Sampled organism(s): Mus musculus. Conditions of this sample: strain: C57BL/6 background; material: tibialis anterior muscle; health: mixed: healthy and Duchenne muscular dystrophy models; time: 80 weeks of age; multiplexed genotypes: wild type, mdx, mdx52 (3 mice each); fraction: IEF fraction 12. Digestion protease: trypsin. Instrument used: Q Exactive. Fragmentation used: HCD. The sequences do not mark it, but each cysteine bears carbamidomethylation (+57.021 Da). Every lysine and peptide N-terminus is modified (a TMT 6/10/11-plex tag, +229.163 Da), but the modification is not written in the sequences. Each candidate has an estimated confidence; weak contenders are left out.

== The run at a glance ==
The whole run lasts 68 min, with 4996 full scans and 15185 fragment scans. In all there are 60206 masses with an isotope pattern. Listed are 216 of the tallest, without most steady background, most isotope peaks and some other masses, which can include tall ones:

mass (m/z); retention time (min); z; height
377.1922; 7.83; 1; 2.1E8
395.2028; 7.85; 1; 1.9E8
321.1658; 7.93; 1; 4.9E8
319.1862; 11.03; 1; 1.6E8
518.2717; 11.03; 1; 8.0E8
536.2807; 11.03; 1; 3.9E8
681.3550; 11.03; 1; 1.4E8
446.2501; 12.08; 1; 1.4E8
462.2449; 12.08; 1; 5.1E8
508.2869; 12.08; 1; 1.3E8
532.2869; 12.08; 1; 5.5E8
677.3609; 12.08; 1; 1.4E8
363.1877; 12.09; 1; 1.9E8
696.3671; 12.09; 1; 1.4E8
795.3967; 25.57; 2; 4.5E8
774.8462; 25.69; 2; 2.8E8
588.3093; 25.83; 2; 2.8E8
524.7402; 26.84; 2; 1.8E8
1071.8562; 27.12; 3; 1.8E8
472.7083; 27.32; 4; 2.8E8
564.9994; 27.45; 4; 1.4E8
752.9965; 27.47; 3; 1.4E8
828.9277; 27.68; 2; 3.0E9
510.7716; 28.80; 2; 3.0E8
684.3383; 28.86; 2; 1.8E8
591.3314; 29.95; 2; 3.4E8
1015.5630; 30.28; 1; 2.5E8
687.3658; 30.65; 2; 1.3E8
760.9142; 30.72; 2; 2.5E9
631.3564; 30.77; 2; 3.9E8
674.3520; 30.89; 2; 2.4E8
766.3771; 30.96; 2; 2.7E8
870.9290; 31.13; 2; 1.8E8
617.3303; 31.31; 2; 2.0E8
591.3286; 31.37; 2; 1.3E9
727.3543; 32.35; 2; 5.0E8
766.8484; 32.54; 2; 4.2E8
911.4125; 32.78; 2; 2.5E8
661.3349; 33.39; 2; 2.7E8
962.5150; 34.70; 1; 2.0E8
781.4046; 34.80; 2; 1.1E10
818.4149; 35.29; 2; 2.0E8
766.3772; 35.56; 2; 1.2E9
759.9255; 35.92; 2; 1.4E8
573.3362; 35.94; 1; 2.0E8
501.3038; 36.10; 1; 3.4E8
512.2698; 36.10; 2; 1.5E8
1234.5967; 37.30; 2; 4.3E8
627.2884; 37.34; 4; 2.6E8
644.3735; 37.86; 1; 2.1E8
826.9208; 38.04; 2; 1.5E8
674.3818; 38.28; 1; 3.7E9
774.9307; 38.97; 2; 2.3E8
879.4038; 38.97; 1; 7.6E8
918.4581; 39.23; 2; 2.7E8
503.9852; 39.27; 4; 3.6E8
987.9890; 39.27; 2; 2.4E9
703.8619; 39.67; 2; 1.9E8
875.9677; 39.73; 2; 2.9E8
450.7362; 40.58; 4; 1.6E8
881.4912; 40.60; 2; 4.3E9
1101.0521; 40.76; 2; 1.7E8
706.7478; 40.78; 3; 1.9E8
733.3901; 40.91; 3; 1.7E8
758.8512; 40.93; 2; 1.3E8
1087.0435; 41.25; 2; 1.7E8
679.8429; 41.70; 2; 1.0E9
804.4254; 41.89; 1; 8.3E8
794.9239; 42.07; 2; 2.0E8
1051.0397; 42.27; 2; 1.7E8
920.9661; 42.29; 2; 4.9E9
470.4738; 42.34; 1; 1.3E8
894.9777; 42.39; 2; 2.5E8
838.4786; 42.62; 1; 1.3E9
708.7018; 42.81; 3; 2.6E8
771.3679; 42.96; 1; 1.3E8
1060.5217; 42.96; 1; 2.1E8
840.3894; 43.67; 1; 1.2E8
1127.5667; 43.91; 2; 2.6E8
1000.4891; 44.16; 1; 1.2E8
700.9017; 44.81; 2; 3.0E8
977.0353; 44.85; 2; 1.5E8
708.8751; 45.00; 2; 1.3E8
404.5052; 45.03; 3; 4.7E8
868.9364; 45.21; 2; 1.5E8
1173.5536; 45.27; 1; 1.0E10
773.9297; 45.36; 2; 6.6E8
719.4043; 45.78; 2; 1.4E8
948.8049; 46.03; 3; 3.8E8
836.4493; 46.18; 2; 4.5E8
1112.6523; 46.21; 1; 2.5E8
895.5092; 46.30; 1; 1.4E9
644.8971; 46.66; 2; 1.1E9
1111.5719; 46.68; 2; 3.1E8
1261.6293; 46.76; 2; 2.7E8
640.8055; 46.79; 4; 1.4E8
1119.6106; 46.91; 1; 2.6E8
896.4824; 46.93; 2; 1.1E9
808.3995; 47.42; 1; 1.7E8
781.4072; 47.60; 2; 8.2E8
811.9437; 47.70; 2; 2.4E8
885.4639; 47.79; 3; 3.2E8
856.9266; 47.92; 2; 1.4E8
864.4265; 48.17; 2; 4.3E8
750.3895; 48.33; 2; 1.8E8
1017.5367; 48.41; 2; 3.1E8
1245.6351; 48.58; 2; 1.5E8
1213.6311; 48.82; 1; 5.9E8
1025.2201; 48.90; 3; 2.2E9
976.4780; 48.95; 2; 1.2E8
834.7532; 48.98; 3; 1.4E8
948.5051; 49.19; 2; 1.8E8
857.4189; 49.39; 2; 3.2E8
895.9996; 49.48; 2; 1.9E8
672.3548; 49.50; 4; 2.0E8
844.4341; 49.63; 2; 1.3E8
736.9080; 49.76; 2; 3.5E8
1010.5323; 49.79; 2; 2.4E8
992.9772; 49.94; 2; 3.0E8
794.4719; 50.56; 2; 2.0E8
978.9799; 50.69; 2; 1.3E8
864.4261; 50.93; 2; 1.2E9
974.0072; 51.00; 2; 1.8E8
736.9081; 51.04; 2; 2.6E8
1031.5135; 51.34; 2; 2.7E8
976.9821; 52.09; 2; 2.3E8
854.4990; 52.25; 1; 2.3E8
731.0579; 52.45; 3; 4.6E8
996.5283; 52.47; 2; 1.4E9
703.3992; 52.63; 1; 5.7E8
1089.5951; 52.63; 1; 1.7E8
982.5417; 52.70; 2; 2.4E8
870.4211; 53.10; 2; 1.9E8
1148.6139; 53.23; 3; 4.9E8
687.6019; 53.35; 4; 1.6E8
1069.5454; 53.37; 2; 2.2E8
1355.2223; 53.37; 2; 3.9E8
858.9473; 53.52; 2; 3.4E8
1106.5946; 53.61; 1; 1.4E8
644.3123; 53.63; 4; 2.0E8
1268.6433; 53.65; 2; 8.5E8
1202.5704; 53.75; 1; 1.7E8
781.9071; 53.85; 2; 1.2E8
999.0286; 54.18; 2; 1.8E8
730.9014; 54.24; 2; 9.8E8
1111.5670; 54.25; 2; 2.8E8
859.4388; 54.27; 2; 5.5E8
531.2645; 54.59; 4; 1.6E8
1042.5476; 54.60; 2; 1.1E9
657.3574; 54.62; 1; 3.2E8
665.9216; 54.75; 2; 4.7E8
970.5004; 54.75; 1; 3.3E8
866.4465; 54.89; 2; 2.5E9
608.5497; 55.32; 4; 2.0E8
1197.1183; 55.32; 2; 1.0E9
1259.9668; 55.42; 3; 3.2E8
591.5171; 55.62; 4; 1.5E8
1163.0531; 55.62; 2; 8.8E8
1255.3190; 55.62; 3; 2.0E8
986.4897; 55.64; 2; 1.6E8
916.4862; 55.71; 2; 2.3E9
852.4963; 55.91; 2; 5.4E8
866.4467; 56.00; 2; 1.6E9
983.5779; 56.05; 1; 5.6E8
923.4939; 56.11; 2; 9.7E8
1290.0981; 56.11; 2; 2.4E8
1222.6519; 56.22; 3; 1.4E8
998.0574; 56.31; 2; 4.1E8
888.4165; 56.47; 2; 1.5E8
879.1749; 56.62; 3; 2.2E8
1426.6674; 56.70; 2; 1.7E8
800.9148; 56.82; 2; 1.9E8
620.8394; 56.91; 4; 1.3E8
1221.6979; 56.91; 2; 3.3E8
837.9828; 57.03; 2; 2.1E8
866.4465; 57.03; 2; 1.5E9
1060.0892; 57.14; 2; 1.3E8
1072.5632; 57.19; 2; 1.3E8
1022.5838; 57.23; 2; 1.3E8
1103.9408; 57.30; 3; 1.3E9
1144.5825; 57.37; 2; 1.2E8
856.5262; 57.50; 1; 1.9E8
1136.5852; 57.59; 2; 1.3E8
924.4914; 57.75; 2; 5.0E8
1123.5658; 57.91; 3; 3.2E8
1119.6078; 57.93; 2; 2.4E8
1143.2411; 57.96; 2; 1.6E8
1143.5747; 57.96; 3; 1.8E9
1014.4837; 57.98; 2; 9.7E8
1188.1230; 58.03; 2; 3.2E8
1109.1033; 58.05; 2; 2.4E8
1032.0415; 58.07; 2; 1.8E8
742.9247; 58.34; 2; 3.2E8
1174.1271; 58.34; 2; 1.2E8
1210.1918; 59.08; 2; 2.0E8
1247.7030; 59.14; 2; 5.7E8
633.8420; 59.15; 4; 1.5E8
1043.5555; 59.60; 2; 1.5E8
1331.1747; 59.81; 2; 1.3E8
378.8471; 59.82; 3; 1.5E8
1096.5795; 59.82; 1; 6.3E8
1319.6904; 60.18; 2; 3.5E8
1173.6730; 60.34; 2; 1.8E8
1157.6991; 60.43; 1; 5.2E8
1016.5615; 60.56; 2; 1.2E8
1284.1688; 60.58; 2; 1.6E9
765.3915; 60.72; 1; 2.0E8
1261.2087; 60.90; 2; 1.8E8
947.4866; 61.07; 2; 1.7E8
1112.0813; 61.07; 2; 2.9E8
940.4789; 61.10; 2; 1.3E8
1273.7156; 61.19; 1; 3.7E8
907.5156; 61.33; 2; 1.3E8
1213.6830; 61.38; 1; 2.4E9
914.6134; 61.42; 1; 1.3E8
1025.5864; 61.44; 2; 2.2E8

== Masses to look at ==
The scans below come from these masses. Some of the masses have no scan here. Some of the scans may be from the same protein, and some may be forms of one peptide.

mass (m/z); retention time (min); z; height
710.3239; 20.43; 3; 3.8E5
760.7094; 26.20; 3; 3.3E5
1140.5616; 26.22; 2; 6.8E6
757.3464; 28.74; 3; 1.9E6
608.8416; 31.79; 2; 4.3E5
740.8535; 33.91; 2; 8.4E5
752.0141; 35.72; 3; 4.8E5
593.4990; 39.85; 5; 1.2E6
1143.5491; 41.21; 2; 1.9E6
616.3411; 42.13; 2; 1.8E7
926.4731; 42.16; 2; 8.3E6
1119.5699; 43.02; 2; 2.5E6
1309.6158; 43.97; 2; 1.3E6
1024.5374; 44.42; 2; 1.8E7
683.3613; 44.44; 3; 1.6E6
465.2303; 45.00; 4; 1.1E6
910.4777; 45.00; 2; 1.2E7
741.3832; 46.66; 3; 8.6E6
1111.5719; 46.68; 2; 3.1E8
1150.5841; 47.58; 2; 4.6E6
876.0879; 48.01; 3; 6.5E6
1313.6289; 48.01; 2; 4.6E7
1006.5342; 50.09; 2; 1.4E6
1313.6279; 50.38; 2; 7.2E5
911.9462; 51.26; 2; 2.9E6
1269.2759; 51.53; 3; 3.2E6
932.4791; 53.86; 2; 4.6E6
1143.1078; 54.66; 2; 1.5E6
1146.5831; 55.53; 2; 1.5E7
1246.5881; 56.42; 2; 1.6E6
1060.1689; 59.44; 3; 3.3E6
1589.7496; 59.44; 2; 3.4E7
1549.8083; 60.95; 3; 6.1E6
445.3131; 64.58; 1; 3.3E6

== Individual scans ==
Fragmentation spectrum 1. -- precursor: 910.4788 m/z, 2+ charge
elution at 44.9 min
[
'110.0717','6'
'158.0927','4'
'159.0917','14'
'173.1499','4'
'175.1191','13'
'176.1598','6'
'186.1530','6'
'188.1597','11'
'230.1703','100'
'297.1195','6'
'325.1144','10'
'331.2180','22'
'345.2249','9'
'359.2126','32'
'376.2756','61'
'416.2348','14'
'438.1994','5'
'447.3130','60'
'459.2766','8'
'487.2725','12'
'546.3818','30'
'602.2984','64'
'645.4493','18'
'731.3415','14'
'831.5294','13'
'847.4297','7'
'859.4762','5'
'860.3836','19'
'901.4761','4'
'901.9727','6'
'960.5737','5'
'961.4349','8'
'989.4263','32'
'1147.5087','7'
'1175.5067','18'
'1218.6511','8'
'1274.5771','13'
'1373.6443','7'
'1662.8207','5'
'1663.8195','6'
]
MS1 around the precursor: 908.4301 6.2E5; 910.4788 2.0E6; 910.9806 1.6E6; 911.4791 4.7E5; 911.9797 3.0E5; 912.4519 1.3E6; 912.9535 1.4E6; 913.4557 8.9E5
Match: EGADEEEWVVAK, probability 99%
Source protein: EH domain-containing protein 4 (Ehd4, Q9EQP2)
Peak labels: 230.1703 is cleaved tag; 602.2984 is b4; 376.2756 is y1; 447.3130 is y2; 359.2126 is b1; 989.4263 is b7; 546.3818 is y3; 331.2180 is a1; 860.3836 is b6; 1175.5067 is b8; 645.4493 is y4; 416.2348 is b2; 731.3415 is b5; 159.0917 is immonium W; 1274.5771 is b9; 831.5294 is y5; 487.2725 is b3; 459.2766 is a3; 1218.6511 is y8; 961.4349 is a7; 1147.5087 is a8; 1373.6443 is b10; 901.9727 is precursor-NH3(2+); 960.5737 is y6; 901.4761 is precursor-H2O(2+)

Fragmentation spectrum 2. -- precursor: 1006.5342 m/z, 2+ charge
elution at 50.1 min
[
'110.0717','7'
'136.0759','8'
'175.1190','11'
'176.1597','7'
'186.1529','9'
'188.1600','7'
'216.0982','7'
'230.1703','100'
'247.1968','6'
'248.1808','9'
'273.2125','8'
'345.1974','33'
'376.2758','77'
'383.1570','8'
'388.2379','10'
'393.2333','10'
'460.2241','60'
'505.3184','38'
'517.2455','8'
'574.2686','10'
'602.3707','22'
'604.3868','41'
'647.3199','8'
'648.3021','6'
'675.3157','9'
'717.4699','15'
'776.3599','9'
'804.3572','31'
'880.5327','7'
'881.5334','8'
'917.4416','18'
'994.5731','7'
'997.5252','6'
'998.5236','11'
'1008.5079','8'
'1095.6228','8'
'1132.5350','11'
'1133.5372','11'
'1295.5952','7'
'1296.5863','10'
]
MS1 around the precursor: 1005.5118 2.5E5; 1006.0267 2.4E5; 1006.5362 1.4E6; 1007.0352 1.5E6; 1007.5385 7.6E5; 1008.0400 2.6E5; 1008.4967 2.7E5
Match: DDGGTEITNYIVEK, probability 99%
Source protein: Titin (Ttn, A2ASS6)
Peak labels: 230.1703 is cleaved tag; 376.2758 is y1; 460.2241 is b2; 604.3868 is y3; 505.3184 is y2; 345.1974 is b1; 804.3572 is b6; 917.4416 is b7; 717.4699 is y4; 1132.5350 is b9; 1133.5372 is b9 13C; 574.2686 is b4; 675.3157 is b5; 776.3599 is a6; 647.3199 is a5; 517.2455 is b3; 136.0759 is immonium Y; 1095.6228 is y7; 881.5334 is y5 13C; 994.5731 is y6; 880.5327 is y5; 1295.5952 is b10; 216.0982 is internal TN; 997.5252 is precursor-H2O(2+)

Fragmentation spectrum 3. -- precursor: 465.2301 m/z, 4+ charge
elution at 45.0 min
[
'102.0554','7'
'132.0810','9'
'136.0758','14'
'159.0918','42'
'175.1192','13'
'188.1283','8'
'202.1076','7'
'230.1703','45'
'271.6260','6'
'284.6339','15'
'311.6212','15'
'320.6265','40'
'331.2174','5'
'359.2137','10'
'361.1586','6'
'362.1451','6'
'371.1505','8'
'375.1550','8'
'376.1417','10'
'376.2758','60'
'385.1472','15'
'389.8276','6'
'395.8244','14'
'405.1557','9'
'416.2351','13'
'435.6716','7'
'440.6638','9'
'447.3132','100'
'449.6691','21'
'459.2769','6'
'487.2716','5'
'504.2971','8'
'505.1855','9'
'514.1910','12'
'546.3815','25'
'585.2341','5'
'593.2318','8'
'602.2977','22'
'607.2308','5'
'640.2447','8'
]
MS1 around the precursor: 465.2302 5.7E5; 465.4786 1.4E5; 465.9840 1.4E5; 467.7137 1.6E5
Compared with scan 1, the neutral mass is about 37.95 Da heavier. Recurring here: that scan's b1, b2, b3, y1, y2 and y3. Moved by the same mass: scan 1's b4 to 640.2447.
Match: EGADEEEWVVAK + a calcium ion in place of two protons (+37.947 Da) (site open), probability 90%
Source protein: EH domain-containing protein 4 (Ehd4, Q9EQP2)
Peak labels: 447.3132 is y2; 376.2758 is y1; 230.1703 is cleaved tag; 159.0918 is immonium W; 546.3815 is y3; 416.2351 is b2; 359.2137 is b1; 640.2447 is b4; 102.0554 is immonium E; 459.2769 is a3; 331.2174 is a1; 487.2716 is b3

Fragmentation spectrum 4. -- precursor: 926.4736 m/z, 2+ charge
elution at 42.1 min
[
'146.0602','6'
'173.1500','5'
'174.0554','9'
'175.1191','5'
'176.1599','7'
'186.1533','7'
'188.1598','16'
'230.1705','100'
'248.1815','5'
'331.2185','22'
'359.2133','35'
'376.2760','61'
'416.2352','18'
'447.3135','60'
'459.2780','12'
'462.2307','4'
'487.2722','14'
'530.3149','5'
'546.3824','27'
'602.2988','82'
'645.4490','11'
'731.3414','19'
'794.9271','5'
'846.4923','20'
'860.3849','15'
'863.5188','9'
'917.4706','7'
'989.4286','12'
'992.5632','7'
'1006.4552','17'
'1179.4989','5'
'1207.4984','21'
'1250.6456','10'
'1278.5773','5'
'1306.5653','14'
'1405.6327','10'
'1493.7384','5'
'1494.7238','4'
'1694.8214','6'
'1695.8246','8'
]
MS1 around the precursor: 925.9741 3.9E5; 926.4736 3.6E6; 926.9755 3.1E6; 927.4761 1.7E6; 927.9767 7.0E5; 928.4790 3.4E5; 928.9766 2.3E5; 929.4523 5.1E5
Relative to scan 1, the neutral mass is about 31.99 Da heavier. The peaks in common include scan 1's b4, b5, b6, b7, y1, y2, y3 and y4. Shifted by that mass: scan 1's b8 to 1207.4984, b9 to 1306.5653, b10 to 1405.6327, y5 to 863.5188, y6 to 992.5632.
Match: EGADEEEW(diox)VVAK, probability 90%
Source protein: EH domain-containing protein 4 (Ehd4, Q9EQP2)
Peak labels: 230.1705 is cleaved tag; 602.2988 is b4; 376.2760 is y1; 447.3135 is y2; 359.2133 is b1; 546.3824 is y3; 331.2185 is a1; 1207.4984 is b8; 846.4923 is y5-NH3; 731.3414 is b5; 416.2352 is b2; 860.3849 is b6; 487.2722 is b3; 1306.5653 is b9; 459.2780 is a3; 989.4286 is b7; 645.4490 is y4; 1405.6327 is b10; 1250.6456 is y8; 863.5188 is y5; 917.4706 is precursor-H2O(2+); 992.5632 is y6; 1278.5773 is a9; 1493.7384 is y11; 1179.4989 is a8

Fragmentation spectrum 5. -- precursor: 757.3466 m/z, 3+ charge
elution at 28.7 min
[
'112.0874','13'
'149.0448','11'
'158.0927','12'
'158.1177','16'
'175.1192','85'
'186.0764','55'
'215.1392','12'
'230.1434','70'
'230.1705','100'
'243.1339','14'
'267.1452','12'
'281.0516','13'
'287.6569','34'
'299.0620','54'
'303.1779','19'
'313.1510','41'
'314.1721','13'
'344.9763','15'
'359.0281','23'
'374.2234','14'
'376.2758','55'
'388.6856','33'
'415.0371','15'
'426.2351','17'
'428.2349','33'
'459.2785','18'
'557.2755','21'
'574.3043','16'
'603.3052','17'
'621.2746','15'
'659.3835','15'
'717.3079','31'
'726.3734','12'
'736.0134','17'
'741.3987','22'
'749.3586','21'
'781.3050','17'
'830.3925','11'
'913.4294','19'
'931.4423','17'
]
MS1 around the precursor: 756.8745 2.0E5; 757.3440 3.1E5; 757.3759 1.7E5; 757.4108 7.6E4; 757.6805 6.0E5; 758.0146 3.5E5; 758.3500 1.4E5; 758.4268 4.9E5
Match: M(ox)DECLTISPSDSDDQRR, probability 90%
Source protein: Ryanodine receptor 1 (Ryr1, E9PZQ0)
Peak labels: 230.1705 is cleaved tag; 175.1192 is y1; 230.1434 is y3(2+); 287.6569 is y4(2+); 428.2349 is b2-CH4SO; 388.6856 is y6(2+); 717.3079 is b4-CH4SO; 557.2755 is y4-NH3; 459.2785 is y3; 931.4423 is b6-CH4SO; 781.3050 is b4; 736.0134 is precursor-CH4SO(3+); 574.3043 is y4; 621.2746 is b3; 112.0874 is immonium R-NH3; 158.0927 is y1-NH3; 830.3925 is b5-CH4SO

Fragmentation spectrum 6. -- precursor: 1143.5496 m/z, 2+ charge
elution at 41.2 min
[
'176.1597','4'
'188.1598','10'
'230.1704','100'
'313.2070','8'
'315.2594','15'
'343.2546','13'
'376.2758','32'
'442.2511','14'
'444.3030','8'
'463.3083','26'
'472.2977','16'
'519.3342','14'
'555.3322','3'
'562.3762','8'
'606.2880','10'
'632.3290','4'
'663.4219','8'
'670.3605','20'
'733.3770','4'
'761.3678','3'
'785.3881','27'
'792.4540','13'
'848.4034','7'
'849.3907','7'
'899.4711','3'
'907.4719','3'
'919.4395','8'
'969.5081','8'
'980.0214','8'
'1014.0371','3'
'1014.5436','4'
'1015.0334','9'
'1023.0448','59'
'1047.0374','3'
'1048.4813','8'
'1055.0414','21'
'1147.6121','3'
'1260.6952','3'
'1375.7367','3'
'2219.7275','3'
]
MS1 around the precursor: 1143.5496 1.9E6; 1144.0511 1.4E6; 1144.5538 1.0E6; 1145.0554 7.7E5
Match: IECESAETTEDCIE(me)K, probability 90%
Source protein: Serotransferrin (Tf, Q921I1)
Peak labels: 230.1704 is cleaved tag; 376.2758 is y1; 472.2977 is b2; 315.2594 is a1; 519.3342 is y2; 792.4540 is y4; 343.2546 is b1; 1048.4813 is b7; 444.3030 is a2; 919.4395 is b6; 848.4034 is b5; 632.3290 is b3; 733.3770 is a4; 907.4719 is y5; 761.3678 is b4

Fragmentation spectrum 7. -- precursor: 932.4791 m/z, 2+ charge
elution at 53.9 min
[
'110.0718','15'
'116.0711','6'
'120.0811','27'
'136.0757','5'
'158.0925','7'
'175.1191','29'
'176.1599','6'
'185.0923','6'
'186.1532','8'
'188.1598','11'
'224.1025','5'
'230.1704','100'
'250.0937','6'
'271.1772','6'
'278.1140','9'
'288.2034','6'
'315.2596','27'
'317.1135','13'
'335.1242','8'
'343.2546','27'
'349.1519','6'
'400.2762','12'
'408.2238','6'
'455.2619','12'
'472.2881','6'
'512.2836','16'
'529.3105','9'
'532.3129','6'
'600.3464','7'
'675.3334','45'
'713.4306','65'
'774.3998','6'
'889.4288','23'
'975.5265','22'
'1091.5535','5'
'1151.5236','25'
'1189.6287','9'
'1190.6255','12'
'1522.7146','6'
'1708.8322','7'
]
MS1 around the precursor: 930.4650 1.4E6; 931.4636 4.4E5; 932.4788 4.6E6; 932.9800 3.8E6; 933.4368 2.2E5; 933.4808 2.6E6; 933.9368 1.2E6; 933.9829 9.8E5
Match: LGCDVDFDIAGPSIR, probability 99%
Source protein: Non-selective voltage-gated ion channel VDAC1 (Vdac1, Q60932)
Peak labels: 230.1704 is cleaved tag; 713.4306 is y7; 675.3334 is b4; 175.1191 is y1; 315.2596 is a1; 343.2546 is b1; 120.0811 is immonium F; 1151.5236 is b8; 889.4288 is b6; 975.5265 is y9; 512.2836 is y5-NH3; 1190.6255 is y11 13C; 400.2762 is b2; 455.2619 is y4-NH3; 529.3105 is y5; 1189.6287 is y11; 158.0925 is y1-NH3; 600.3464 is y6; 532.3129 is a3; 774.3998 is b5; 472.2881 is y4; 271.1772 is y2-NH3; 288.2034 is y2; 185.0923 is internal PS

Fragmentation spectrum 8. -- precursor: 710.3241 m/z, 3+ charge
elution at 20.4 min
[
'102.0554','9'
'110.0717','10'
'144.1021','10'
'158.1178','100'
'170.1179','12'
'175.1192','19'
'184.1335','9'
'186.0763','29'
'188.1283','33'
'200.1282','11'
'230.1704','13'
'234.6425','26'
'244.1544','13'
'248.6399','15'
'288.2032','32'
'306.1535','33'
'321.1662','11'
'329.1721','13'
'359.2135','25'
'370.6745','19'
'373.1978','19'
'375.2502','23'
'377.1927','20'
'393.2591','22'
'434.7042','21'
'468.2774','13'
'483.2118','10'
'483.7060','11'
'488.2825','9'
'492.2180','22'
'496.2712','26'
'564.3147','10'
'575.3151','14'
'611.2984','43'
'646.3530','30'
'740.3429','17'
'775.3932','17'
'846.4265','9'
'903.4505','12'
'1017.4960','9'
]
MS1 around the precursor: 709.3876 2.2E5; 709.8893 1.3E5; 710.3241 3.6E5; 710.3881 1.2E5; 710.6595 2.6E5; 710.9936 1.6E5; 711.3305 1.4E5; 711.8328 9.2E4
Match: EHDEQDENGAEASAELR, probability 99%
Source protein: Moesin (Msn, P26041)
Peak labels: 611.2984 is b3; 306.1535 is b3(2+); 288.2032 is y2; 646.3530 is y6; 496.2712 is b2; 359.2135 is b1; 492.2180 is b6(2+); 434.7042 is b5(2+); 370.6745 is b4(2+); 175.1192 is y1; 775.3932 is y7; 740.3429 is b4; 248.6399 is b2(2+); 575.3151 is y5; 468.2774 is a2; 230.1704 is cleaved tag; 903.4505 is y9; 483.7060 is b6-NH3(2+); 483.2118 is b6-H2O(2+); 110.0717 is immonium H; 1017.4960 is y10; 488.2825 is y4; 102.0554 is immonium E; 846.4265 is y8

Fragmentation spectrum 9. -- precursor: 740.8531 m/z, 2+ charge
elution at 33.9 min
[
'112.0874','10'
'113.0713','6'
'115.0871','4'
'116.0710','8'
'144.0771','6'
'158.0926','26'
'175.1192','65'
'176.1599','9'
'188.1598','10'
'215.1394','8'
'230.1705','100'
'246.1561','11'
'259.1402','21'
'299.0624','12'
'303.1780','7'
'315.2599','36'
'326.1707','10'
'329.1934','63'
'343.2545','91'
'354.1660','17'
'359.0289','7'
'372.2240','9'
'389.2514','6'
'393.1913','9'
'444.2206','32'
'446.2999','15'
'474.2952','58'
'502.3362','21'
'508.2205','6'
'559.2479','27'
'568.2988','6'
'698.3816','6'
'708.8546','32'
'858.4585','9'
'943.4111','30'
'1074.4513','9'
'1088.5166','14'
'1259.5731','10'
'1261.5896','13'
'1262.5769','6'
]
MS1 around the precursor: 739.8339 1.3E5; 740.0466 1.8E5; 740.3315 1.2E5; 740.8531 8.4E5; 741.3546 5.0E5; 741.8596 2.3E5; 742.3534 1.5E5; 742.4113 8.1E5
Match: LMPTADDDM(ox)AR, probability 99%
Source protein: Ubiquitin carboxyl-terminal hydrolase 24 (Usp24, B1AY13)
Peak labels: 230.1705 is cleaved tag; 343.2545 is b1; 175.1192 is y1; 329.1934 is y3-CH4SO; 474.2952 is b2; 315.2599 is a1; 708.8546 is precursor-CH4SO(2+); 444.2206 is y4-CH4SO; 943.4111 is y9-CH4SO; 559.2479 is y5-CH4SO; 158.0926 is y1-NH3; 446.2999 is a2; 1088.5166 is b8; 246.1561 is y2; 112.0874 is immonium R-NH3; 858.4585 is b6; 393.1913 is y3; 1074.4513 is y10-CH4SO; 508.2205 is y4

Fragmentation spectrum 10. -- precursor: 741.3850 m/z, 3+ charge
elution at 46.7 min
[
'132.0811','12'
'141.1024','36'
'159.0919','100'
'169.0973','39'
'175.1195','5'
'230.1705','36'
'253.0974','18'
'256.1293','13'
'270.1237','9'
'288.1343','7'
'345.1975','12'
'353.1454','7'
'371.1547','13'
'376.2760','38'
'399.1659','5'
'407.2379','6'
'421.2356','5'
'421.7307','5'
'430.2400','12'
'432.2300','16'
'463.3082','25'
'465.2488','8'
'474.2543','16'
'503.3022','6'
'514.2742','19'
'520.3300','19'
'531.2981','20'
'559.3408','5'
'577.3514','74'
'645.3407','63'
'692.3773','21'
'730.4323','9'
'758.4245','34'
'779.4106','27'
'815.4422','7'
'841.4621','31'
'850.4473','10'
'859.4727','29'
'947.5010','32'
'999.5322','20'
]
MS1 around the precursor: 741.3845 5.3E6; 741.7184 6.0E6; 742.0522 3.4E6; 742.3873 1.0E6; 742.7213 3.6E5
Match: DSVNLTWTEPASDGGSK, probability 99%
Source protein: Titin (Ttn, A2ASS6)
Peak labels: 159.0919 is immonium W; 577.3514 is y4; 645.3407 is b4; 169.0973 is internal PA; 376.2760 is y1; 230.1705 is cleaved tag; 141.1024 is internal PA-CO; 758.4245 is b5; 947.5010 is y8; 841.4621 is b6-H2O; 859.4727 is b6; 779.4106 is y6; 463.3082 is y2; 692.3773 is y5; 531.2981 is b3; 520.3300 is y3; 432.2300 is b2; 474.2543 is y8(2+); 371.1547 is internal PASD; 256.1293 is internal PAS; 345.1975 is b1; 850.4473 is y7; 730.4323 is a5; 270.1237 is internal TW-H2O; 465.2488 is y8-H2O(2+); 288.1343 is internal TW; 503.3022 is a3; 559.3408 is y4-H2O

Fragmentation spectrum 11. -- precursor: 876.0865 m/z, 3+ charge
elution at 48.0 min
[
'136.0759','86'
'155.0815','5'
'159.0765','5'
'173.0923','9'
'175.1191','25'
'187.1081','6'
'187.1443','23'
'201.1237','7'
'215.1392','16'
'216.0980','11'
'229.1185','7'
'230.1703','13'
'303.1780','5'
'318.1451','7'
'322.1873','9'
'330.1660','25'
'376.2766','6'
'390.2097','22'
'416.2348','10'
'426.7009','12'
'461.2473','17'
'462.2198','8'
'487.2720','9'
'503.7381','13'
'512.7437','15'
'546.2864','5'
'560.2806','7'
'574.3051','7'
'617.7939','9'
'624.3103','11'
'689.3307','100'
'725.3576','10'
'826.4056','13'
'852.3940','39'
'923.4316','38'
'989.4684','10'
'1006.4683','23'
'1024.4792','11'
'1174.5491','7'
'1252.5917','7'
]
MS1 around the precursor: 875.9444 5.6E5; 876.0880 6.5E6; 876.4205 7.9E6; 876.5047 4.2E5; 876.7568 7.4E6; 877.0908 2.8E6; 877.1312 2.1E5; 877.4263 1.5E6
Match: GEASDYATLDVTGGAYTTYASQR, probability 99%
Source protein: Titin (Ttn, A2ASS6)
Peak labels: 689.3307 is b5; 136.0759 is immonium Y; 852.3940 is b6; 923.4316 is b7; 330.1660 is internal TLD; 175.1191 is y1; 1006.4683 is b8-H2O; 187.1443 is internal TL-CO; 390.2097 is y3; 461.2473 is y4; 215.1392 is internal TL; 230.1703 is cleaved tag; 826.4056 is y7; 624.3103 is y5; 1024.4792 is b8; 216.0980 is internal SQ; 725.3576 is y6; 416.2348 is b2; 989.4684 is y8; 173.0923 is internal AT; 487.2720 is b3; 201.1237 is internal VT; 574.3051 is b4; 1252.5917 is b10; 229.1185 is internal LD; 1174.5491 is y11; 303.1780 is y2; 159.0765 is internal AS; 155.0815 is internal AT-H2O

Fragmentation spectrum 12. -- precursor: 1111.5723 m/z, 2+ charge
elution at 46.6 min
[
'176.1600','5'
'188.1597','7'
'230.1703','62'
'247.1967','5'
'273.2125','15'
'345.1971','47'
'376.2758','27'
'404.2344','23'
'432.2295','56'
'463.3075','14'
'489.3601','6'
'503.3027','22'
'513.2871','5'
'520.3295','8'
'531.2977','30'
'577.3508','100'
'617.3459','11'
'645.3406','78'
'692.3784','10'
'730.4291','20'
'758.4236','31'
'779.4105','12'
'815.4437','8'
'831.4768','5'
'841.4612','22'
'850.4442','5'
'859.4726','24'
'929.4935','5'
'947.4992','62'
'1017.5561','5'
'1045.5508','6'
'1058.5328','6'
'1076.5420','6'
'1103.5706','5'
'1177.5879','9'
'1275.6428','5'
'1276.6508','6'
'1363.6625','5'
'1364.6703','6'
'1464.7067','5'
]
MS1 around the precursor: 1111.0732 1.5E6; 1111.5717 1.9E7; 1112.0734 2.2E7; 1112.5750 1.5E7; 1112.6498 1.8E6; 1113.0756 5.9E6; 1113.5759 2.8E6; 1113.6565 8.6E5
Same neutral mass as scan 10, in a different charge state and at about the same time. Shared peaks include scan 10's y1, y2, y3, y4, y5, y6, y7 and y8.
Match: DSVNLTWTEPASDGGSK, probability 99%
Source protein: Titin (Ttn, A2ASS6)
Peak labels: 577.3508 is y4; 645.3406 is b4; 230.1703 is cleaved tag; 947.4992 is y8; 432.2295 is b2; 345.1971 is b1; 758.4236 is b5; 531.2977 is b3; 376.2758 is y1; 859.4726 is b6; 404.2344 is a2; 841.4612 is b6-H2O; 503.3027 is a3; 730.4291 is a5; 463.3075 is y2; 779.4105 is y6; 617.3459 is a4; 692.3784 is y5; 1177.5879 is y10; 520.3295 is y3; 1045.5508 is b7; 1276.6508 is b9 13C; 1058.5328 is y9-H2O; 1076.5420 is y9; 1364.6703 is y11 13C; 1363.6625 is y11; 513.2871 is b3-H2O; 1017.5561 is a7; 929.4935 is y8-H2O; 1275.6428 is b9; 831.4768 is a6; 1464.7067 is y12; 850.4442 is y7

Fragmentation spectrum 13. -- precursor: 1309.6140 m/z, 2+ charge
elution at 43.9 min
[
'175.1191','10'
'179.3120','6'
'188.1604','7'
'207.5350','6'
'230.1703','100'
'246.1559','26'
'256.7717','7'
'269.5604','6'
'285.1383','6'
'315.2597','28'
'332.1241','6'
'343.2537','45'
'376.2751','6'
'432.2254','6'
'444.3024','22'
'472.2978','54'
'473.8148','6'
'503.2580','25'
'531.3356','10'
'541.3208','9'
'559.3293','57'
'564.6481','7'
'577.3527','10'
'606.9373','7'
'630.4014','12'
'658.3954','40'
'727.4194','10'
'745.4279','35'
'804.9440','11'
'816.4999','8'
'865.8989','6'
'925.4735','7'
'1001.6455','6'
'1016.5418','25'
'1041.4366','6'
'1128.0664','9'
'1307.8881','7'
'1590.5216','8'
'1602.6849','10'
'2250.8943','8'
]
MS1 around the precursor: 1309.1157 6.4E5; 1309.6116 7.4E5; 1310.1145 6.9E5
Match: LESVSVGDAGTYSCTAASEAGEAR at M+1, probability 90%
Source protein: Hemicentin-2 (Hmcn2, A2AJ76)
Peak labels: 230.1703 is cleaved tag; 559.3293 is b3; 472.2978 is b2; 343.2537 is b1; 658.3954 is b4; 745.4279 is b5; 315.2597 is a1; 246.1559 is y2; 1016.5418 is b8; 503.2580 is y5; 444.3024 is a2; 630.4014 is a4; 175.1191 is y1; 531.3356 is a3; 727.4194 is b5-H2O; 541.3208 is b3-H2O; 432.2254 is y4

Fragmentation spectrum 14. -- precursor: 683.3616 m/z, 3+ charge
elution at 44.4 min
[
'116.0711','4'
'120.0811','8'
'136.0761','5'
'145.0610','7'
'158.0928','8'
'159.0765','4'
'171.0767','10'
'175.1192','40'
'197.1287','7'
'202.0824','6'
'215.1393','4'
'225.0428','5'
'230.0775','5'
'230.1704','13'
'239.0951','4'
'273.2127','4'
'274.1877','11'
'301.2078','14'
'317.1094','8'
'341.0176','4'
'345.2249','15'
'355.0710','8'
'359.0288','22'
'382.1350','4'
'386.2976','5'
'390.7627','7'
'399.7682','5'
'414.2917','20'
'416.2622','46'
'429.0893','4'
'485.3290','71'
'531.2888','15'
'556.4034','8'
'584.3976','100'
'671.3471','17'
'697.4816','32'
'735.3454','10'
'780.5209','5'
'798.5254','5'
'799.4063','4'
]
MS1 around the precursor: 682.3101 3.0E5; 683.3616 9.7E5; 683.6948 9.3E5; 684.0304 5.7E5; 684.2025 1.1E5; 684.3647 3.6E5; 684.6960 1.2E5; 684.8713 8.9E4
Match: AIAVLTSGGDAQGM(ox)N(deam)AAVR, probability 99%
Source protein: ATP-dependent 6-phosphofructokinase, muscle type (Pfkm, P47857)
Peak labels: 584.3976 is b4; 485.3290 is b3; 416.2622 is y4; 175.1192 is y1; 697.4816 is b5; 414.2917 is b2; 671.3471 is y7-CH4SO; 531.2888 is y5; 345.2249 is y3; 301.2078 is b1; 230.1704 is cleaved tag; 274.1877 is y2; 735.3454 is y7; 158.0928 is y1-NH3; 556.4034 is a4; 317.1094 is internal SGGD; 197.1287 is internal LT-H2O; 145.0610 is internal SG; 202.0824 is internal SGG; 780.5209 is b6-H2O; 798.5254 is b6; 230.0775 is internal GGD; 386.2976 is a2; 215.1393 is internal LT; 273.2127 is a1; 799.4063 is y8-CH4SO

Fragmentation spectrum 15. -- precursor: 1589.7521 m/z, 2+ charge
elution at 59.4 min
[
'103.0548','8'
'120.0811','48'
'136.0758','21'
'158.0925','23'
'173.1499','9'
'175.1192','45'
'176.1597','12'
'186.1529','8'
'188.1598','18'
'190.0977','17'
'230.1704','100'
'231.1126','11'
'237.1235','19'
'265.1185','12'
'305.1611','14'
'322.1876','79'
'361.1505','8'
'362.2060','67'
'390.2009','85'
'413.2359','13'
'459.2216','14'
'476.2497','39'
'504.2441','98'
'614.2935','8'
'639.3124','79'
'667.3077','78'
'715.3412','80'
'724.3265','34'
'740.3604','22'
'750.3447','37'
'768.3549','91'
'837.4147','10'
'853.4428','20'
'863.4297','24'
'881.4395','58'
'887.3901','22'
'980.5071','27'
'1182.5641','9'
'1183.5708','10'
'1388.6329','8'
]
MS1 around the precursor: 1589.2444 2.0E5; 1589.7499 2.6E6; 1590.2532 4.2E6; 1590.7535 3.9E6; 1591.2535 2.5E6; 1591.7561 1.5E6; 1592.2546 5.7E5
Match: CNYTIVSDNFFTVTALSEGDTYEFR, probability 99%
Source protein: Titin (Ttn, A2ASS6)
Peak labels: 230.1704 is cleaved tag; 504.2441 is b2; 768.3549 is b4; 390.2009 is b1; 715.3412 is y5; 639.3124 is a3; 322.1876 is y2; 667.3077 is b3; 362.2060 is a1; 881.4395 is b5; 120.0811 is immonium F; 175.1192 is y1; 476.2497 is a2; 750.3447 is b4-H2O; 980.5071 is b6; 863.4297 is b5-H2O; 158.0925 is y1-NH3; 887.3901 is y7; 740.3604 is a4; 136.0758 is immonium Y; 853.4428 is a5; 237.1235 is internal YT-CO; 305.1611 is y2-NH3; 265.1185 is internal YT; 1183.5708 is b8 13C; 1182.5641 is b8; 1388.6329 is y12; 614.2935 is y4

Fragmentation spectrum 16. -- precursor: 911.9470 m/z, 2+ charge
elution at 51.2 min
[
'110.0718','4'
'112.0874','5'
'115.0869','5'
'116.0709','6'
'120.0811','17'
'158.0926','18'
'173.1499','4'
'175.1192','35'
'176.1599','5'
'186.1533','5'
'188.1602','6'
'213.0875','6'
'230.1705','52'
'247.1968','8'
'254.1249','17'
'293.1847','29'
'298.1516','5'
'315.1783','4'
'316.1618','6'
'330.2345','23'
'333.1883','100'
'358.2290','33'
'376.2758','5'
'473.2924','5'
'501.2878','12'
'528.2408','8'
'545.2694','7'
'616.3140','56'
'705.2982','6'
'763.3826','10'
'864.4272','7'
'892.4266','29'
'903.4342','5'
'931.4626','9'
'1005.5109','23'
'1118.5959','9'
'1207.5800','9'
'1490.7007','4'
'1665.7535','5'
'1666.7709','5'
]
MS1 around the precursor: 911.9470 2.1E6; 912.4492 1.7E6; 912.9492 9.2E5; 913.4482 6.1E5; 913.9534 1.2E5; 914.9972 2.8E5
Match: QE(me)DFELLCPDGTR, probability 90%
Source protein: Serotransferrin (Tf, Q921I1)
Peak labels: 333.1883 is y3; 616.3140 is b3; 230.1705 is cleaved tag; 175.1192 is y1; 358.2290 is b1; 892.4266 is b5; 330.2345 is a1; 1005.5109 is b6; 158.0926 is y1-NH3; 120.0811 is immonium F; 501.2878 is b2; 763.3826 is b4; 1207.5800 is y10; 1118.5959 is b7; 931.4626 is y8; 528.2408 is y5-NH3; 864.4272 is a5; 545.2694 is y5; 213.0875 is internal PD; 316.1618 is y3-NH3; 705.2982 is y6; 903.4342 is precursor-NH3(2+); 112.0874 is immonium R-NH3; 473.2924 is a2; 1490.7007 is b10; 315.1783 is y3-H2O

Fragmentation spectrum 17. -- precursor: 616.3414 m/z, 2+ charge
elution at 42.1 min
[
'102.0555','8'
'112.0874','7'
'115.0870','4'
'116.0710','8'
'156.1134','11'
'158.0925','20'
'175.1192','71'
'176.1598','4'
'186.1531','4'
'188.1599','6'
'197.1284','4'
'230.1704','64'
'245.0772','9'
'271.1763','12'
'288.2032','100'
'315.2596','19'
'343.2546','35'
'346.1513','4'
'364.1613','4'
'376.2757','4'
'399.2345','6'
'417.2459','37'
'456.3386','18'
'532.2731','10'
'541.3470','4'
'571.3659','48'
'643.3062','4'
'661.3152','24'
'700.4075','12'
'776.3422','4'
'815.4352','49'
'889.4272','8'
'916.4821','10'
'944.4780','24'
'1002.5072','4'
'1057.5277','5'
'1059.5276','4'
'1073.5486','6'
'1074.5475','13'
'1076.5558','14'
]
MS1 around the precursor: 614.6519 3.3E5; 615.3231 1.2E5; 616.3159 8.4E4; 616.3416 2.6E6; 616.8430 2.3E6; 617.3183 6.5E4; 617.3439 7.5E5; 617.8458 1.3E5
Match: LLDEDEIR, probability 99%
Source protein: 17S U2 SnRNP complex component HTATSF1 (Htatsf1, Q8BGC0)
Peak labels: 288.2032 is y2; 175.1192 is y1; 230.1704 is cleaved tag; 815.4352 is b5; 571.3659 is b3; 417.2459 is y3; 343.2546 is b1; 661.3152 is y5; 944.4780 is b6; 158.0925 is y1-NH3; 315.2596 is a1; 456.3386 is b2; 271.1763 is y2-NH3; 700.4075 is b4; 532.2731 is y4; 916.4821 is a6; 245.0772 is internal DE; 889.4272 is y7; 102.0555 is immonium E; 112.0874 is immonium R-NH3; 399.2345 is y3-H2O; 776.3422 is y6; 643.3062 is y5-H2O

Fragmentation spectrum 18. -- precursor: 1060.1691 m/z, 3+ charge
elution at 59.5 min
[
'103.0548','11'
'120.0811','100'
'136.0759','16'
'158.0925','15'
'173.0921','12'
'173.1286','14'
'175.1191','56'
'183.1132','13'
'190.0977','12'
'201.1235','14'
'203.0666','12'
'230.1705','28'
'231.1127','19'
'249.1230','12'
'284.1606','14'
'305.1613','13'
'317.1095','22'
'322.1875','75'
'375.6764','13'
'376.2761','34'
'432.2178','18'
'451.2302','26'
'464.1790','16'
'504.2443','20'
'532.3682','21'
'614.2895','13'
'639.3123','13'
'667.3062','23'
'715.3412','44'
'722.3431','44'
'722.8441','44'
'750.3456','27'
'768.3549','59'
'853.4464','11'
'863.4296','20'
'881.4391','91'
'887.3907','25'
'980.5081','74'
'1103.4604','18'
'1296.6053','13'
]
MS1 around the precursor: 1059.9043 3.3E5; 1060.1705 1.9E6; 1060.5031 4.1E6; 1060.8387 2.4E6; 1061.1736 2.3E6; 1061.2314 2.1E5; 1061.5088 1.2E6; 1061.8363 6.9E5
The same neutral mass as scan 15, in a different charge state and at about the same time. Shared peaks include scan 15's b4, b5, b6, y1, y2, y4, y5 and y7.
Match: CNYTIVSDNFFTVTALSEGDTYEFR, probability 99%
Source protein: Titin (Ttn, A2ASS6)
Peak labels: 120.0811 is immonium F; 881.4391 is b5; 322.1875 is y2; 980.5081 is b6; 768.3549 is b4; 175.1191 is y1; 715.3412 is y5; 230.1705 is cleaved tag; 750.3456 is b4-H2O; 451.2302 is y3; 887.3907 is y7; 667.3062 is b3; 317.1095 is internal SDN; 504.2443 is b2; 863.4296 is b5-H2O; 231.1127 is internal FT-H2O; 1103.4604 is y9; 136.0759 is immonium Y; 464.1790 is internal SDNF; 158.0925 is y1-NH3; 173.1286 is internal TV-CO; 201.1235 is internal TV; 305.1613 is y2-NH3; 614.2895 is y4; 1296.6053 is b9; 639.3123 is a3; 183.1132 is internal TV-H2O; 249.1230 is internal FT; 173.0921 is internal TA; 203.0666 is internal SD; 853.4464 is a5

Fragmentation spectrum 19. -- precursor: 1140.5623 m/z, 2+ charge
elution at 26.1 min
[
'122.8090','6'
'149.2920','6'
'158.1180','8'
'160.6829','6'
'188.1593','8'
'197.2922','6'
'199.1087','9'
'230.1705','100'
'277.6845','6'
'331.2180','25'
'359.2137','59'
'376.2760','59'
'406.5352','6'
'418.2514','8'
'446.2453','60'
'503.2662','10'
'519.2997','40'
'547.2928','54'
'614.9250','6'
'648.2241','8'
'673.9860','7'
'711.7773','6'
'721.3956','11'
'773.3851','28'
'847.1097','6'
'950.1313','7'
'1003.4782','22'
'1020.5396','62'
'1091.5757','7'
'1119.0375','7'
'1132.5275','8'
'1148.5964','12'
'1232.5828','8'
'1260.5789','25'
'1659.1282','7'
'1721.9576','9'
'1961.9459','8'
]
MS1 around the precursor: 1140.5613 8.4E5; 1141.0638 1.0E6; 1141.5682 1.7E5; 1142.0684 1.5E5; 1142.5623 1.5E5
Match: ESTPETEEGAPTTSEEK, probability 99%
Source protein: Small muscular protein (Smpx, Q9DC77)
Peak labels: 230.1705 is cleaved tag; 1020.5396 is y7; 446.2453 is b2; 359.2137 is b1; 376.2760 is y1; 547.2928 is b3; 519.2997 is a3; 773.3851 is b5; 331.2180 is a1; 1260.5789 is b10; 1003.4782 is b7; 1148.5964 is y9; 721.3956 is y4; 199.1087 is internal TP; 418.2514 is a2; 1132.5275 is b8; 1232.5828 is a10; 1091.5757 is y8

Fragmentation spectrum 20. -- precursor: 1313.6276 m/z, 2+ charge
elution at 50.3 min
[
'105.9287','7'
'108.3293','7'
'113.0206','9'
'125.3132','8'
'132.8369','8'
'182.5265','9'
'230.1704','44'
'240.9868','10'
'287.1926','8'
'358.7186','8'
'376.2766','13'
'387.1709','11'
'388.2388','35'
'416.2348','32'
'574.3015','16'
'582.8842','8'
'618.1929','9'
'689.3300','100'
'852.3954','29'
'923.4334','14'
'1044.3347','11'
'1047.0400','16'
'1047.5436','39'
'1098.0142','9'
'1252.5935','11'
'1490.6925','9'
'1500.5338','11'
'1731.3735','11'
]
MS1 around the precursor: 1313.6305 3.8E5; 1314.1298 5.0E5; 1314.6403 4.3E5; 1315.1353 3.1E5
The same neutral mass as scan 11, at another charge, but 2 min later. Recurring here: that scan's b2, b4, b5, b6, b7 and b10.
Match: GEASDYATLDVTGGAYTTYASQR, probability 90%
Source protein: Titin (Ttn, A2ASS6)
Peak labels: 689.3300 is b5; 230.1704 is cleaved tag; 388.2388 is a2; 416.2348 is b2; 852.3954 is b6; 574.3015 is b4; 923.4334 is b7; 1252.5935 is b10; 287.1926 is b1

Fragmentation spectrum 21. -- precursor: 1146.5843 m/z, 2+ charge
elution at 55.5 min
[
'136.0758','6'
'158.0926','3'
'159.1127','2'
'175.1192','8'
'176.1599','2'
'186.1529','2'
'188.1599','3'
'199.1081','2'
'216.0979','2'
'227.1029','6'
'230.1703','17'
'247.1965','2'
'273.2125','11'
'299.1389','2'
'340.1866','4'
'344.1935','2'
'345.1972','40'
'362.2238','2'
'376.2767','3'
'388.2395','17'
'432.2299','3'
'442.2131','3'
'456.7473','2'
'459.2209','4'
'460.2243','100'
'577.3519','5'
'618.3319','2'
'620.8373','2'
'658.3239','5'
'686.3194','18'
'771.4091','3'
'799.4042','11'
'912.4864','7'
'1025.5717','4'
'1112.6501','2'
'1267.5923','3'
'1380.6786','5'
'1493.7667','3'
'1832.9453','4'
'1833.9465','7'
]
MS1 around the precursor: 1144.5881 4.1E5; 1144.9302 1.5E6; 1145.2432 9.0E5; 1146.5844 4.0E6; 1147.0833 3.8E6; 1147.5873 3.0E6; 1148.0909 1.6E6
Match: DDPEIILNTTTYYYSVR, probability 90%
Source protein: Ryanodine receptor 1 (Ryr1, E9PZQ0)
Peak labels: 460.2243 is b2; 345.1972 is b1; 686.3194 is b4; 230.1703 is cleaved tag; 799.4042 is b5; 175.1192 is y1; 912.4864 is b6; 1833.9465 is y15 13C; 136.0758 is immonium Y; 227.1029 is internal PE; 658.3239 is a4; 1380.6786 is y11; 1832.9453 is y15; 340.1866 is internal PEI; 1025.5717 is b7; 771.4091 is a5; 442.2131 is b2-H2O; 1493.7667 is y12; 432.2299 is a2; 1267.5923 is y10; 158.0926 is y1-NH3; 199.1081 is internal PE-CO; 344.1935 is y3-NH3; 216.0979 is internal NT

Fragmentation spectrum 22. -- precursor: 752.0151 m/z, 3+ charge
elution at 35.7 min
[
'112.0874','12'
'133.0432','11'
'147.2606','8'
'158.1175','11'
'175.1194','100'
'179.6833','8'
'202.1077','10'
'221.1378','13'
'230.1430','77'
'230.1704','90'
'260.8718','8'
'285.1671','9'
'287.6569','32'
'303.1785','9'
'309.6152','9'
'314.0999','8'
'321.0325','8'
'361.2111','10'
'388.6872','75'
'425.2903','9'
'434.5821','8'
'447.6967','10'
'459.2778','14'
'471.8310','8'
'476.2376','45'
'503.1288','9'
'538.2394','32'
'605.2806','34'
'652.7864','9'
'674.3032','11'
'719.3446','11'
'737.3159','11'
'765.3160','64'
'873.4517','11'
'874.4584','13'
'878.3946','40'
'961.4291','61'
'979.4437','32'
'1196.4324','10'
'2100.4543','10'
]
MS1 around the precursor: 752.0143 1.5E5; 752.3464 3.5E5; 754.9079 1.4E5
Against scan 5, this peptide measures about 15.99 Da lighter. Recurring here: that scan's y1, y3, y3(2+), y4(2+) and y6(2+). Shifted by that mass: that scan's b3 to 605.2806, b4 to 765.3160.
Match: MDECLTISPSDSDDQRR, probability 99%
Source protein: Ryanodine receptor 1 (Ryr1, E9PZQ0)
Peak labels: 175.1194 is y1; 230.1704 is cleaved tag; 230.1430 is y3(2+); 388.6872 is y6(2+); 765.3160 is b4; 961.4291 is b6-H2O; 476.2376 is b2; 878.3946 is b5; 605.2806 is b3; 287.6569 is y4(2+); 979.4437 is b6; 538.2394 is y9(2+); 459.2778 is y3; 112.0874 is immonium R-NH3; 737.3159 is a4; 133.0432 is immonium C(cam); 361.2111 is b1; 285.1671 is internal QR

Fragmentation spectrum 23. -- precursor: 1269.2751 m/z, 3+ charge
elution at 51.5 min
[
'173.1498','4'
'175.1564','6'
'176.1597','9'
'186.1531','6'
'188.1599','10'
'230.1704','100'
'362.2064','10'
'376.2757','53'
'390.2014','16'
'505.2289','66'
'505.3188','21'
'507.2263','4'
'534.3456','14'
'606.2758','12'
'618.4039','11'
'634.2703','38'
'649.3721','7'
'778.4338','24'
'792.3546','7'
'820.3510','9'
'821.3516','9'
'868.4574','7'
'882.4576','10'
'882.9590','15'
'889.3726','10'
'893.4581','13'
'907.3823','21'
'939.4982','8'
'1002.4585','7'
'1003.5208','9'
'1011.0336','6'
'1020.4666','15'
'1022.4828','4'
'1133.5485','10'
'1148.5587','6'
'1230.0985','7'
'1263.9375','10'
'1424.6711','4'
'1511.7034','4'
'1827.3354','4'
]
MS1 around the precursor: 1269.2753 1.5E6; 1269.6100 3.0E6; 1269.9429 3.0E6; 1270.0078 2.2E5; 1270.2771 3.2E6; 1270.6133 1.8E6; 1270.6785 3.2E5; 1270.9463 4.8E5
Match: CDEWSIISEGKIECESAETTEDCIEK, probability 99%
Source protein: Serotransferrin (Tf, Q921I1)
Peak labels: 230.1704 is cleaved tag; 505.2289 is b2; 376.2757 is y1; 634.2703 is b3; 778.4338 is y4; 505.3188 is y2; 907.3823 is b5; 390.2014 is b1; 882.9590 is b11(2+) 13C; 1020.4666 is b6; 893.4581 is y5; 606.2758 is a3; 618.4039 is y3; 362.2064 is a1; 1133.5485 is b7; 889.3726 is b5-H2O; 882.4576 is b11(2+); 821.3516 is b4 13C; 1003.5208 is b13(2+); 820.3510 is b4; 1002.4585 is b6-H2O; 792.3546 is a4; 1511.7034 is y11; 1424.6711 is y10

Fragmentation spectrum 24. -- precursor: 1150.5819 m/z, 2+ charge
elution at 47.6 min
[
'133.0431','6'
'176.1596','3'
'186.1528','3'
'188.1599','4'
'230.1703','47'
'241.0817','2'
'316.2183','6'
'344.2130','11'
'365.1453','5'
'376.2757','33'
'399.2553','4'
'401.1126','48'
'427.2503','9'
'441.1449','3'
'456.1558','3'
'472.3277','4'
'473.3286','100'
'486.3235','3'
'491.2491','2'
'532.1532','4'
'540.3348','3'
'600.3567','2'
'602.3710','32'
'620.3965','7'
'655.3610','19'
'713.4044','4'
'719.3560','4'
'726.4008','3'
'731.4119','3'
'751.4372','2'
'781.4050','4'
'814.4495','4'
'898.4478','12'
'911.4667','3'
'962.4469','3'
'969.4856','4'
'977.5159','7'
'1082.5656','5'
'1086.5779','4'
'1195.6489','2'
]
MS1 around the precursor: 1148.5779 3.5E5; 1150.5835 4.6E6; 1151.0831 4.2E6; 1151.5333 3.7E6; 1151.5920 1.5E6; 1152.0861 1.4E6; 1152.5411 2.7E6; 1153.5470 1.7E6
Match: NM(ox)IDAGDALIYM(ox)EPEK, probability 90%
Source protein: Leucine--tRNA ligase, cytoplasmic (Lars1, Q8BMJ2)
Peak labels: 230.1703 is cleaved tag; 376.2757 is y1; 602.3710 is y3; 655.3610 is b4-CH4SO; 898.4478 is b7-CH4SO; 344.2130 is b1; 427.2503 is b2-CH4SO; 977.5159 is y6-CH4SO; 316.2183 is a1; 1082.5656 is b9-CH4SO; 969.4856 is b8-CH4SO; 814.4495 is y5-CH4SO; 713.4044 is y4-H2O; 719.3560 is b4; 540.3348 is b3-CH4SO; 731.4119 is y4; 726.4008 is b5-CH4SO; 962.4469 is b7; 491.2491 is b2; 1195.6489 is b10-CH4SO

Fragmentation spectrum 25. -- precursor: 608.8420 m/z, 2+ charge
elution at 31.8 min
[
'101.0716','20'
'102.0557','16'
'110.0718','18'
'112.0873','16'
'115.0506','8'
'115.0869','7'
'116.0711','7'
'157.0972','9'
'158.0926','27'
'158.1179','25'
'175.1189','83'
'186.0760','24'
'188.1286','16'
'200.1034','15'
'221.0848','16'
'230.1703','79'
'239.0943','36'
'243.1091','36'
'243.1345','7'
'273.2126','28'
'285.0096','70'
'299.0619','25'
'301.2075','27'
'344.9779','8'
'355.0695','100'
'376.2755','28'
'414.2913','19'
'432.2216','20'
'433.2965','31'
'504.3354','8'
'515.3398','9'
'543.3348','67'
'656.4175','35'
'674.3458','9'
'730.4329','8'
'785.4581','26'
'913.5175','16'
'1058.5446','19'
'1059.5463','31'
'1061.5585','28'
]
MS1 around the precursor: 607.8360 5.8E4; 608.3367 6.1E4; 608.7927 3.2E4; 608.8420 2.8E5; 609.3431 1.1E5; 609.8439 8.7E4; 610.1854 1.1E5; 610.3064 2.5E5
Match: ALELEQER, probability 99%
Source protein: Moesin (Msn, P26041) (or a close relative)
Peak labels: 175.1189 is y1; 230.1703 is cleaved tag; 543.3348 is b3; 656.4175 is b4; 273.2126 is a1; 158.0926 is y1-NH3; 301.2075 is b1; 785.4581 is b5; 432.2216 is y3; 101.0716 is immonium Q; 414.2913 is b2; 112.0873 is immonium R-NH3; 102.0557 is immonium E; 913.5175 is b6; 515.3398 is a3; 674.3458 is y5

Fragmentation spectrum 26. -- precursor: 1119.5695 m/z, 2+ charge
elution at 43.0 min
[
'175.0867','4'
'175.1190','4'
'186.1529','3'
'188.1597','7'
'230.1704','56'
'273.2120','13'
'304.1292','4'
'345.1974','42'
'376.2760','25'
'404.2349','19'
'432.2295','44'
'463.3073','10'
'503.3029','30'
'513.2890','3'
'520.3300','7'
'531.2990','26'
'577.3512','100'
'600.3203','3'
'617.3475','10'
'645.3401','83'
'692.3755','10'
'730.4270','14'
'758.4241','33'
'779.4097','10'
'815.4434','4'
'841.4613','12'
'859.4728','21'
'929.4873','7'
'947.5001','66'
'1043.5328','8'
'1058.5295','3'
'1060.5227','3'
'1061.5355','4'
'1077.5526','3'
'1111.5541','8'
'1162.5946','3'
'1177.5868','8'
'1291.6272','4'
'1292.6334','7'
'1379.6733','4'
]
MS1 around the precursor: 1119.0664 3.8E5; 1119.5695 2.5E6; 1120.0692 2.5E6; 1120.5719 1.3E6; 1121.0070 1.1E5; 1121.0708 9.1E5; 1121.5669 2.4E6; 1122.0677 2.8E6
Relative to scan 10, the neutral mass is about 15.99 Da heavier. The peaks in common include that scan's b6, y1, y2, y3, y4, y5, y6 and y8.
Match: DSVNLTW(ox)TEPASDGGSK, probability 90%
Source protein: Titin (Ttn, A2ASS6)
Peak labels: 577.3512 is y4; 645.3401 is b4; 947.5001 is y8; 230.1704 is cleaved tag; 432.2295 is b2; 345.1974 is b1; 758.4241 is b5; 503.3029 is a3; 531.2990 is b3; 376.2760 is y1; 859.4728 is b6; 404.2349 is a2; 730.4270 is a5; 841.4613 is b6-H2O; 692.3755 is y5; 463.3073 is y2; 779.4097 is y6; 617.3475 is a4; 1177.5868 is y10; 1043.5328 is b7-H2O; 520.3300 is y3; 929.4873 is y8-H2O; 1292.6334 is b9 13C; 1291.6272 is b9; 304.1292 is internal TW(ox); 1379.6733 is y11; 513.2890 is b3-H2O; 1058.5295 is y9-H2O; 1162.5946 is b8

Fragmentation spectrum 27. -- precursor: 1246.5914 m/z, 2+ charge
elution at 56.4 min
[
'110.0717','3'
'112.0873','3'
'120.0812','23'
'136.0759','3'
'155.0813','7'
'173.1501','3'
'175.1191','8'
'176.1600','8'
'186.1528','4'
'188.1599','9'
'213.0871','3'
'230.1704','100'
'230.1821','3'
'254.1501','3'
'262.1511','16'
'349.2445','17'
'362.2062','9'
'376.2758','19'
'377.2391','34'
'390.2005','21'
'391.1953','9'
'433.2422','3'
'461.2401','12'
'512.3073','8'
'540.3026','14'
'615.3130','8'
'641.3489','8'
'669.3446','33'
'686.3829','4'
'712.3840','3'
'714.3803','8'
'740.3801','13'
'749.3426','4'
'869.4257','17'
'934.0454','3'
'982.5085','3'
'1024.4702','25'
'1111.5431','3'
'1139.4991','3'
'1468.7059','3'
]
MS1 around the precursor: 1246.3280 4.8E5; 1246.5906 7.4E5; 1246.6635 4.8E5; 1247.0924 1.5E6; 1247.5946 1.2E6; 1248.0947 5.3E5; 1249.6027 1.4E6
Match: FYEAELEELDFQGATEESR, probability 99%
Source protein: Serpin B6 (Serpinb6, Q60854)
Peak labels: 230.1704 is cleaved tag; 377.2391 is b1; 669.3446 is b3; 1024.4702 is y9; 120.0812 is immonium F; 869.4257 is b5; 349.2445 is a1; 262.1511 is y2; 540.3026 is b2; 740.3801 is b4; 391.1953 is y3; 641.3489 is a3; 175.1191 is y1; 512.3073 is a2; 749.3426 is y7; 112.0873 is immonium R-NH3; 1468.7059 is b10; 982.5085 is b6; 712.3840 is a4; 1139.4991 is y10; 136.0759 is immonium Y; 1111.5431 is b7

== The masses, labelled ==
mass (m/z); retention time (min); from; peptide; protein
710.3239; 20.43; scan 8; EHDEQDENGAEASAELR; Msn
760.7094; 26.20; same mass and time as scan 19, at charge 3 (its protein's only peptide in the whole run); ESTPETEEGAPTTSEEK; Smpx (rests on one peptide)
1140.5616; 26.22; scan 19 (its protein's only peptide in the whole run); ESTPETEEGAPTTSEEK; Smpx (rests on one peptide)
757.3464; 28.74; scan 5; M(ox)DECLTISPSDSDDQRR; Ryr1
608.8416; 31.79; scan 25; ALELEQER; Msn (or a close relative)
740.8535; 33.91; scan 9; LMPTADDDM(ox)AR; Usp24
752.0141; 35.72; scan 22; MDECLTISPSDSDDQRR; Ryr1
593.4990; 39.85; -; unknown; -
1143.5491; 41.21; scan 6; IECESAETTEDCIE(me)K; Tf
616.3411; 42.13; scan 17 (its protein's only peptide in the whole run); LLDEDEIR; Htatsf1 (rests on one peptide)
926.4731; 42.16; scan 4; EGADEEEW(diox)VVAK; Ehd4
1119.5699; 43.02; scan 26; DSVNLTW(ox)TEPASDGGSK; Ttn
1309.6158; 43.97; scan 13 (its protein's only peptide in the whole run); LESVSVGDAGTYSCTAASEAGEAR at M+1; Hmcn2 (rests on one peptide)
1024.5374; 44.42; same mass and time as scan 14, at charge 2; AIAVLTSGGDAQGM(ox)N(deam)AAVR; Pfkm
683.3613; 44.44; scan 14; AIAVLTSGGDAQGM(ox)N(deam)AAVR; Pfkm
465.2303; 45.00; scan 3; EGADEEEWVVAK with a calcium ion in place of two protons (+37.947 Da); the site is not settled; Ehd4
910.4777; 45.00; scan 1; EGADEEEWVVAK; Ehd4
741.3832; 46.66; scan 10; DSVNLTWTEPASDGGSK; Ttn
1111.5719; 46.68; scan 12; DSVNLTWTEPASDGGSK; Ttn
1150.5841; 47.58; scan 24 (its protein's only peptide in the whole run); NM(ox)IDAGDALIYM(ox)EPEK; Lars1 (rests on one peptide)
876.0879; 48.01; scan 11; GEASDYATLDVTGGAYTTYASQR; Ttn
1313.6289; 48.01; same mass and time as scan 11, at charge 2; GEASDYATLDVTGGAYTTYASQR; Ttn
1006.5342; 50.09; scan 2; DDGGTEITNYIVEK; Ttn
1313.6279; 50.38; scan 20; GEASDYATLDVTGGAYTTYASQR; Ttn
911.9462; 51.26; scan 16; QE(me)DFELLCPDGTR; Tf
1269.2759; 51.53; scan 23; CDEWSIISEGKIECESAETTEDCIEK; Tf
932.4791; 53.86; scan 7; LGCDVDFDIAGPSIR; Vdac1
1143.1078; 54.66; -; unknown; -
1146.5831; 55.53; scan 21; DDPEIILNTTTYYYSVR; Ryr1
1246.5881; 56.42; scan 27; FYEAELEELDFQGATEESR; Serpinb6
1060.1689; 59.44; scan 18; CNYTIVSDNFFTVTALSEGDTYEFR; Ttn
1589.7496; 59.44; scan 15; CNYTIVSDNFFTVTALSEGDTYEFR; Ttn
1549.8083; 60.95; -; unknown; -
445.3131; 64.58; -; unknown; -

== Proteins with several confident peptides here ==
- Scans 2, 10, 11, 12, 15, 18, 20 and 26: 4 peptides of Titin (Ttn, A2ASS6). These scans cover residues 30556-30569, 30780-30804, 32925-32941 and 34242-34264 of its 35213 residues.
- Scans 5, 21 and 22: 2 peptides of Ryanodine receptor 1 (Ryr1, E9PZQ0). These scans cover residues 228-244 and 1423-1439 of its 5035 residues.
- Scans 6, 16 and 23: 3 peptides of Serotransferrin (Tf, Q921I1). These scans cover residues 373-398 and 576-588 of its 697 residues.
- Scans 8 and 25: 2 peptides of Moesin (Msn, P26041). These scans cover residues 372-379 and 479-495 of its 577 residues. 1 of the peptides could also come from a close relative.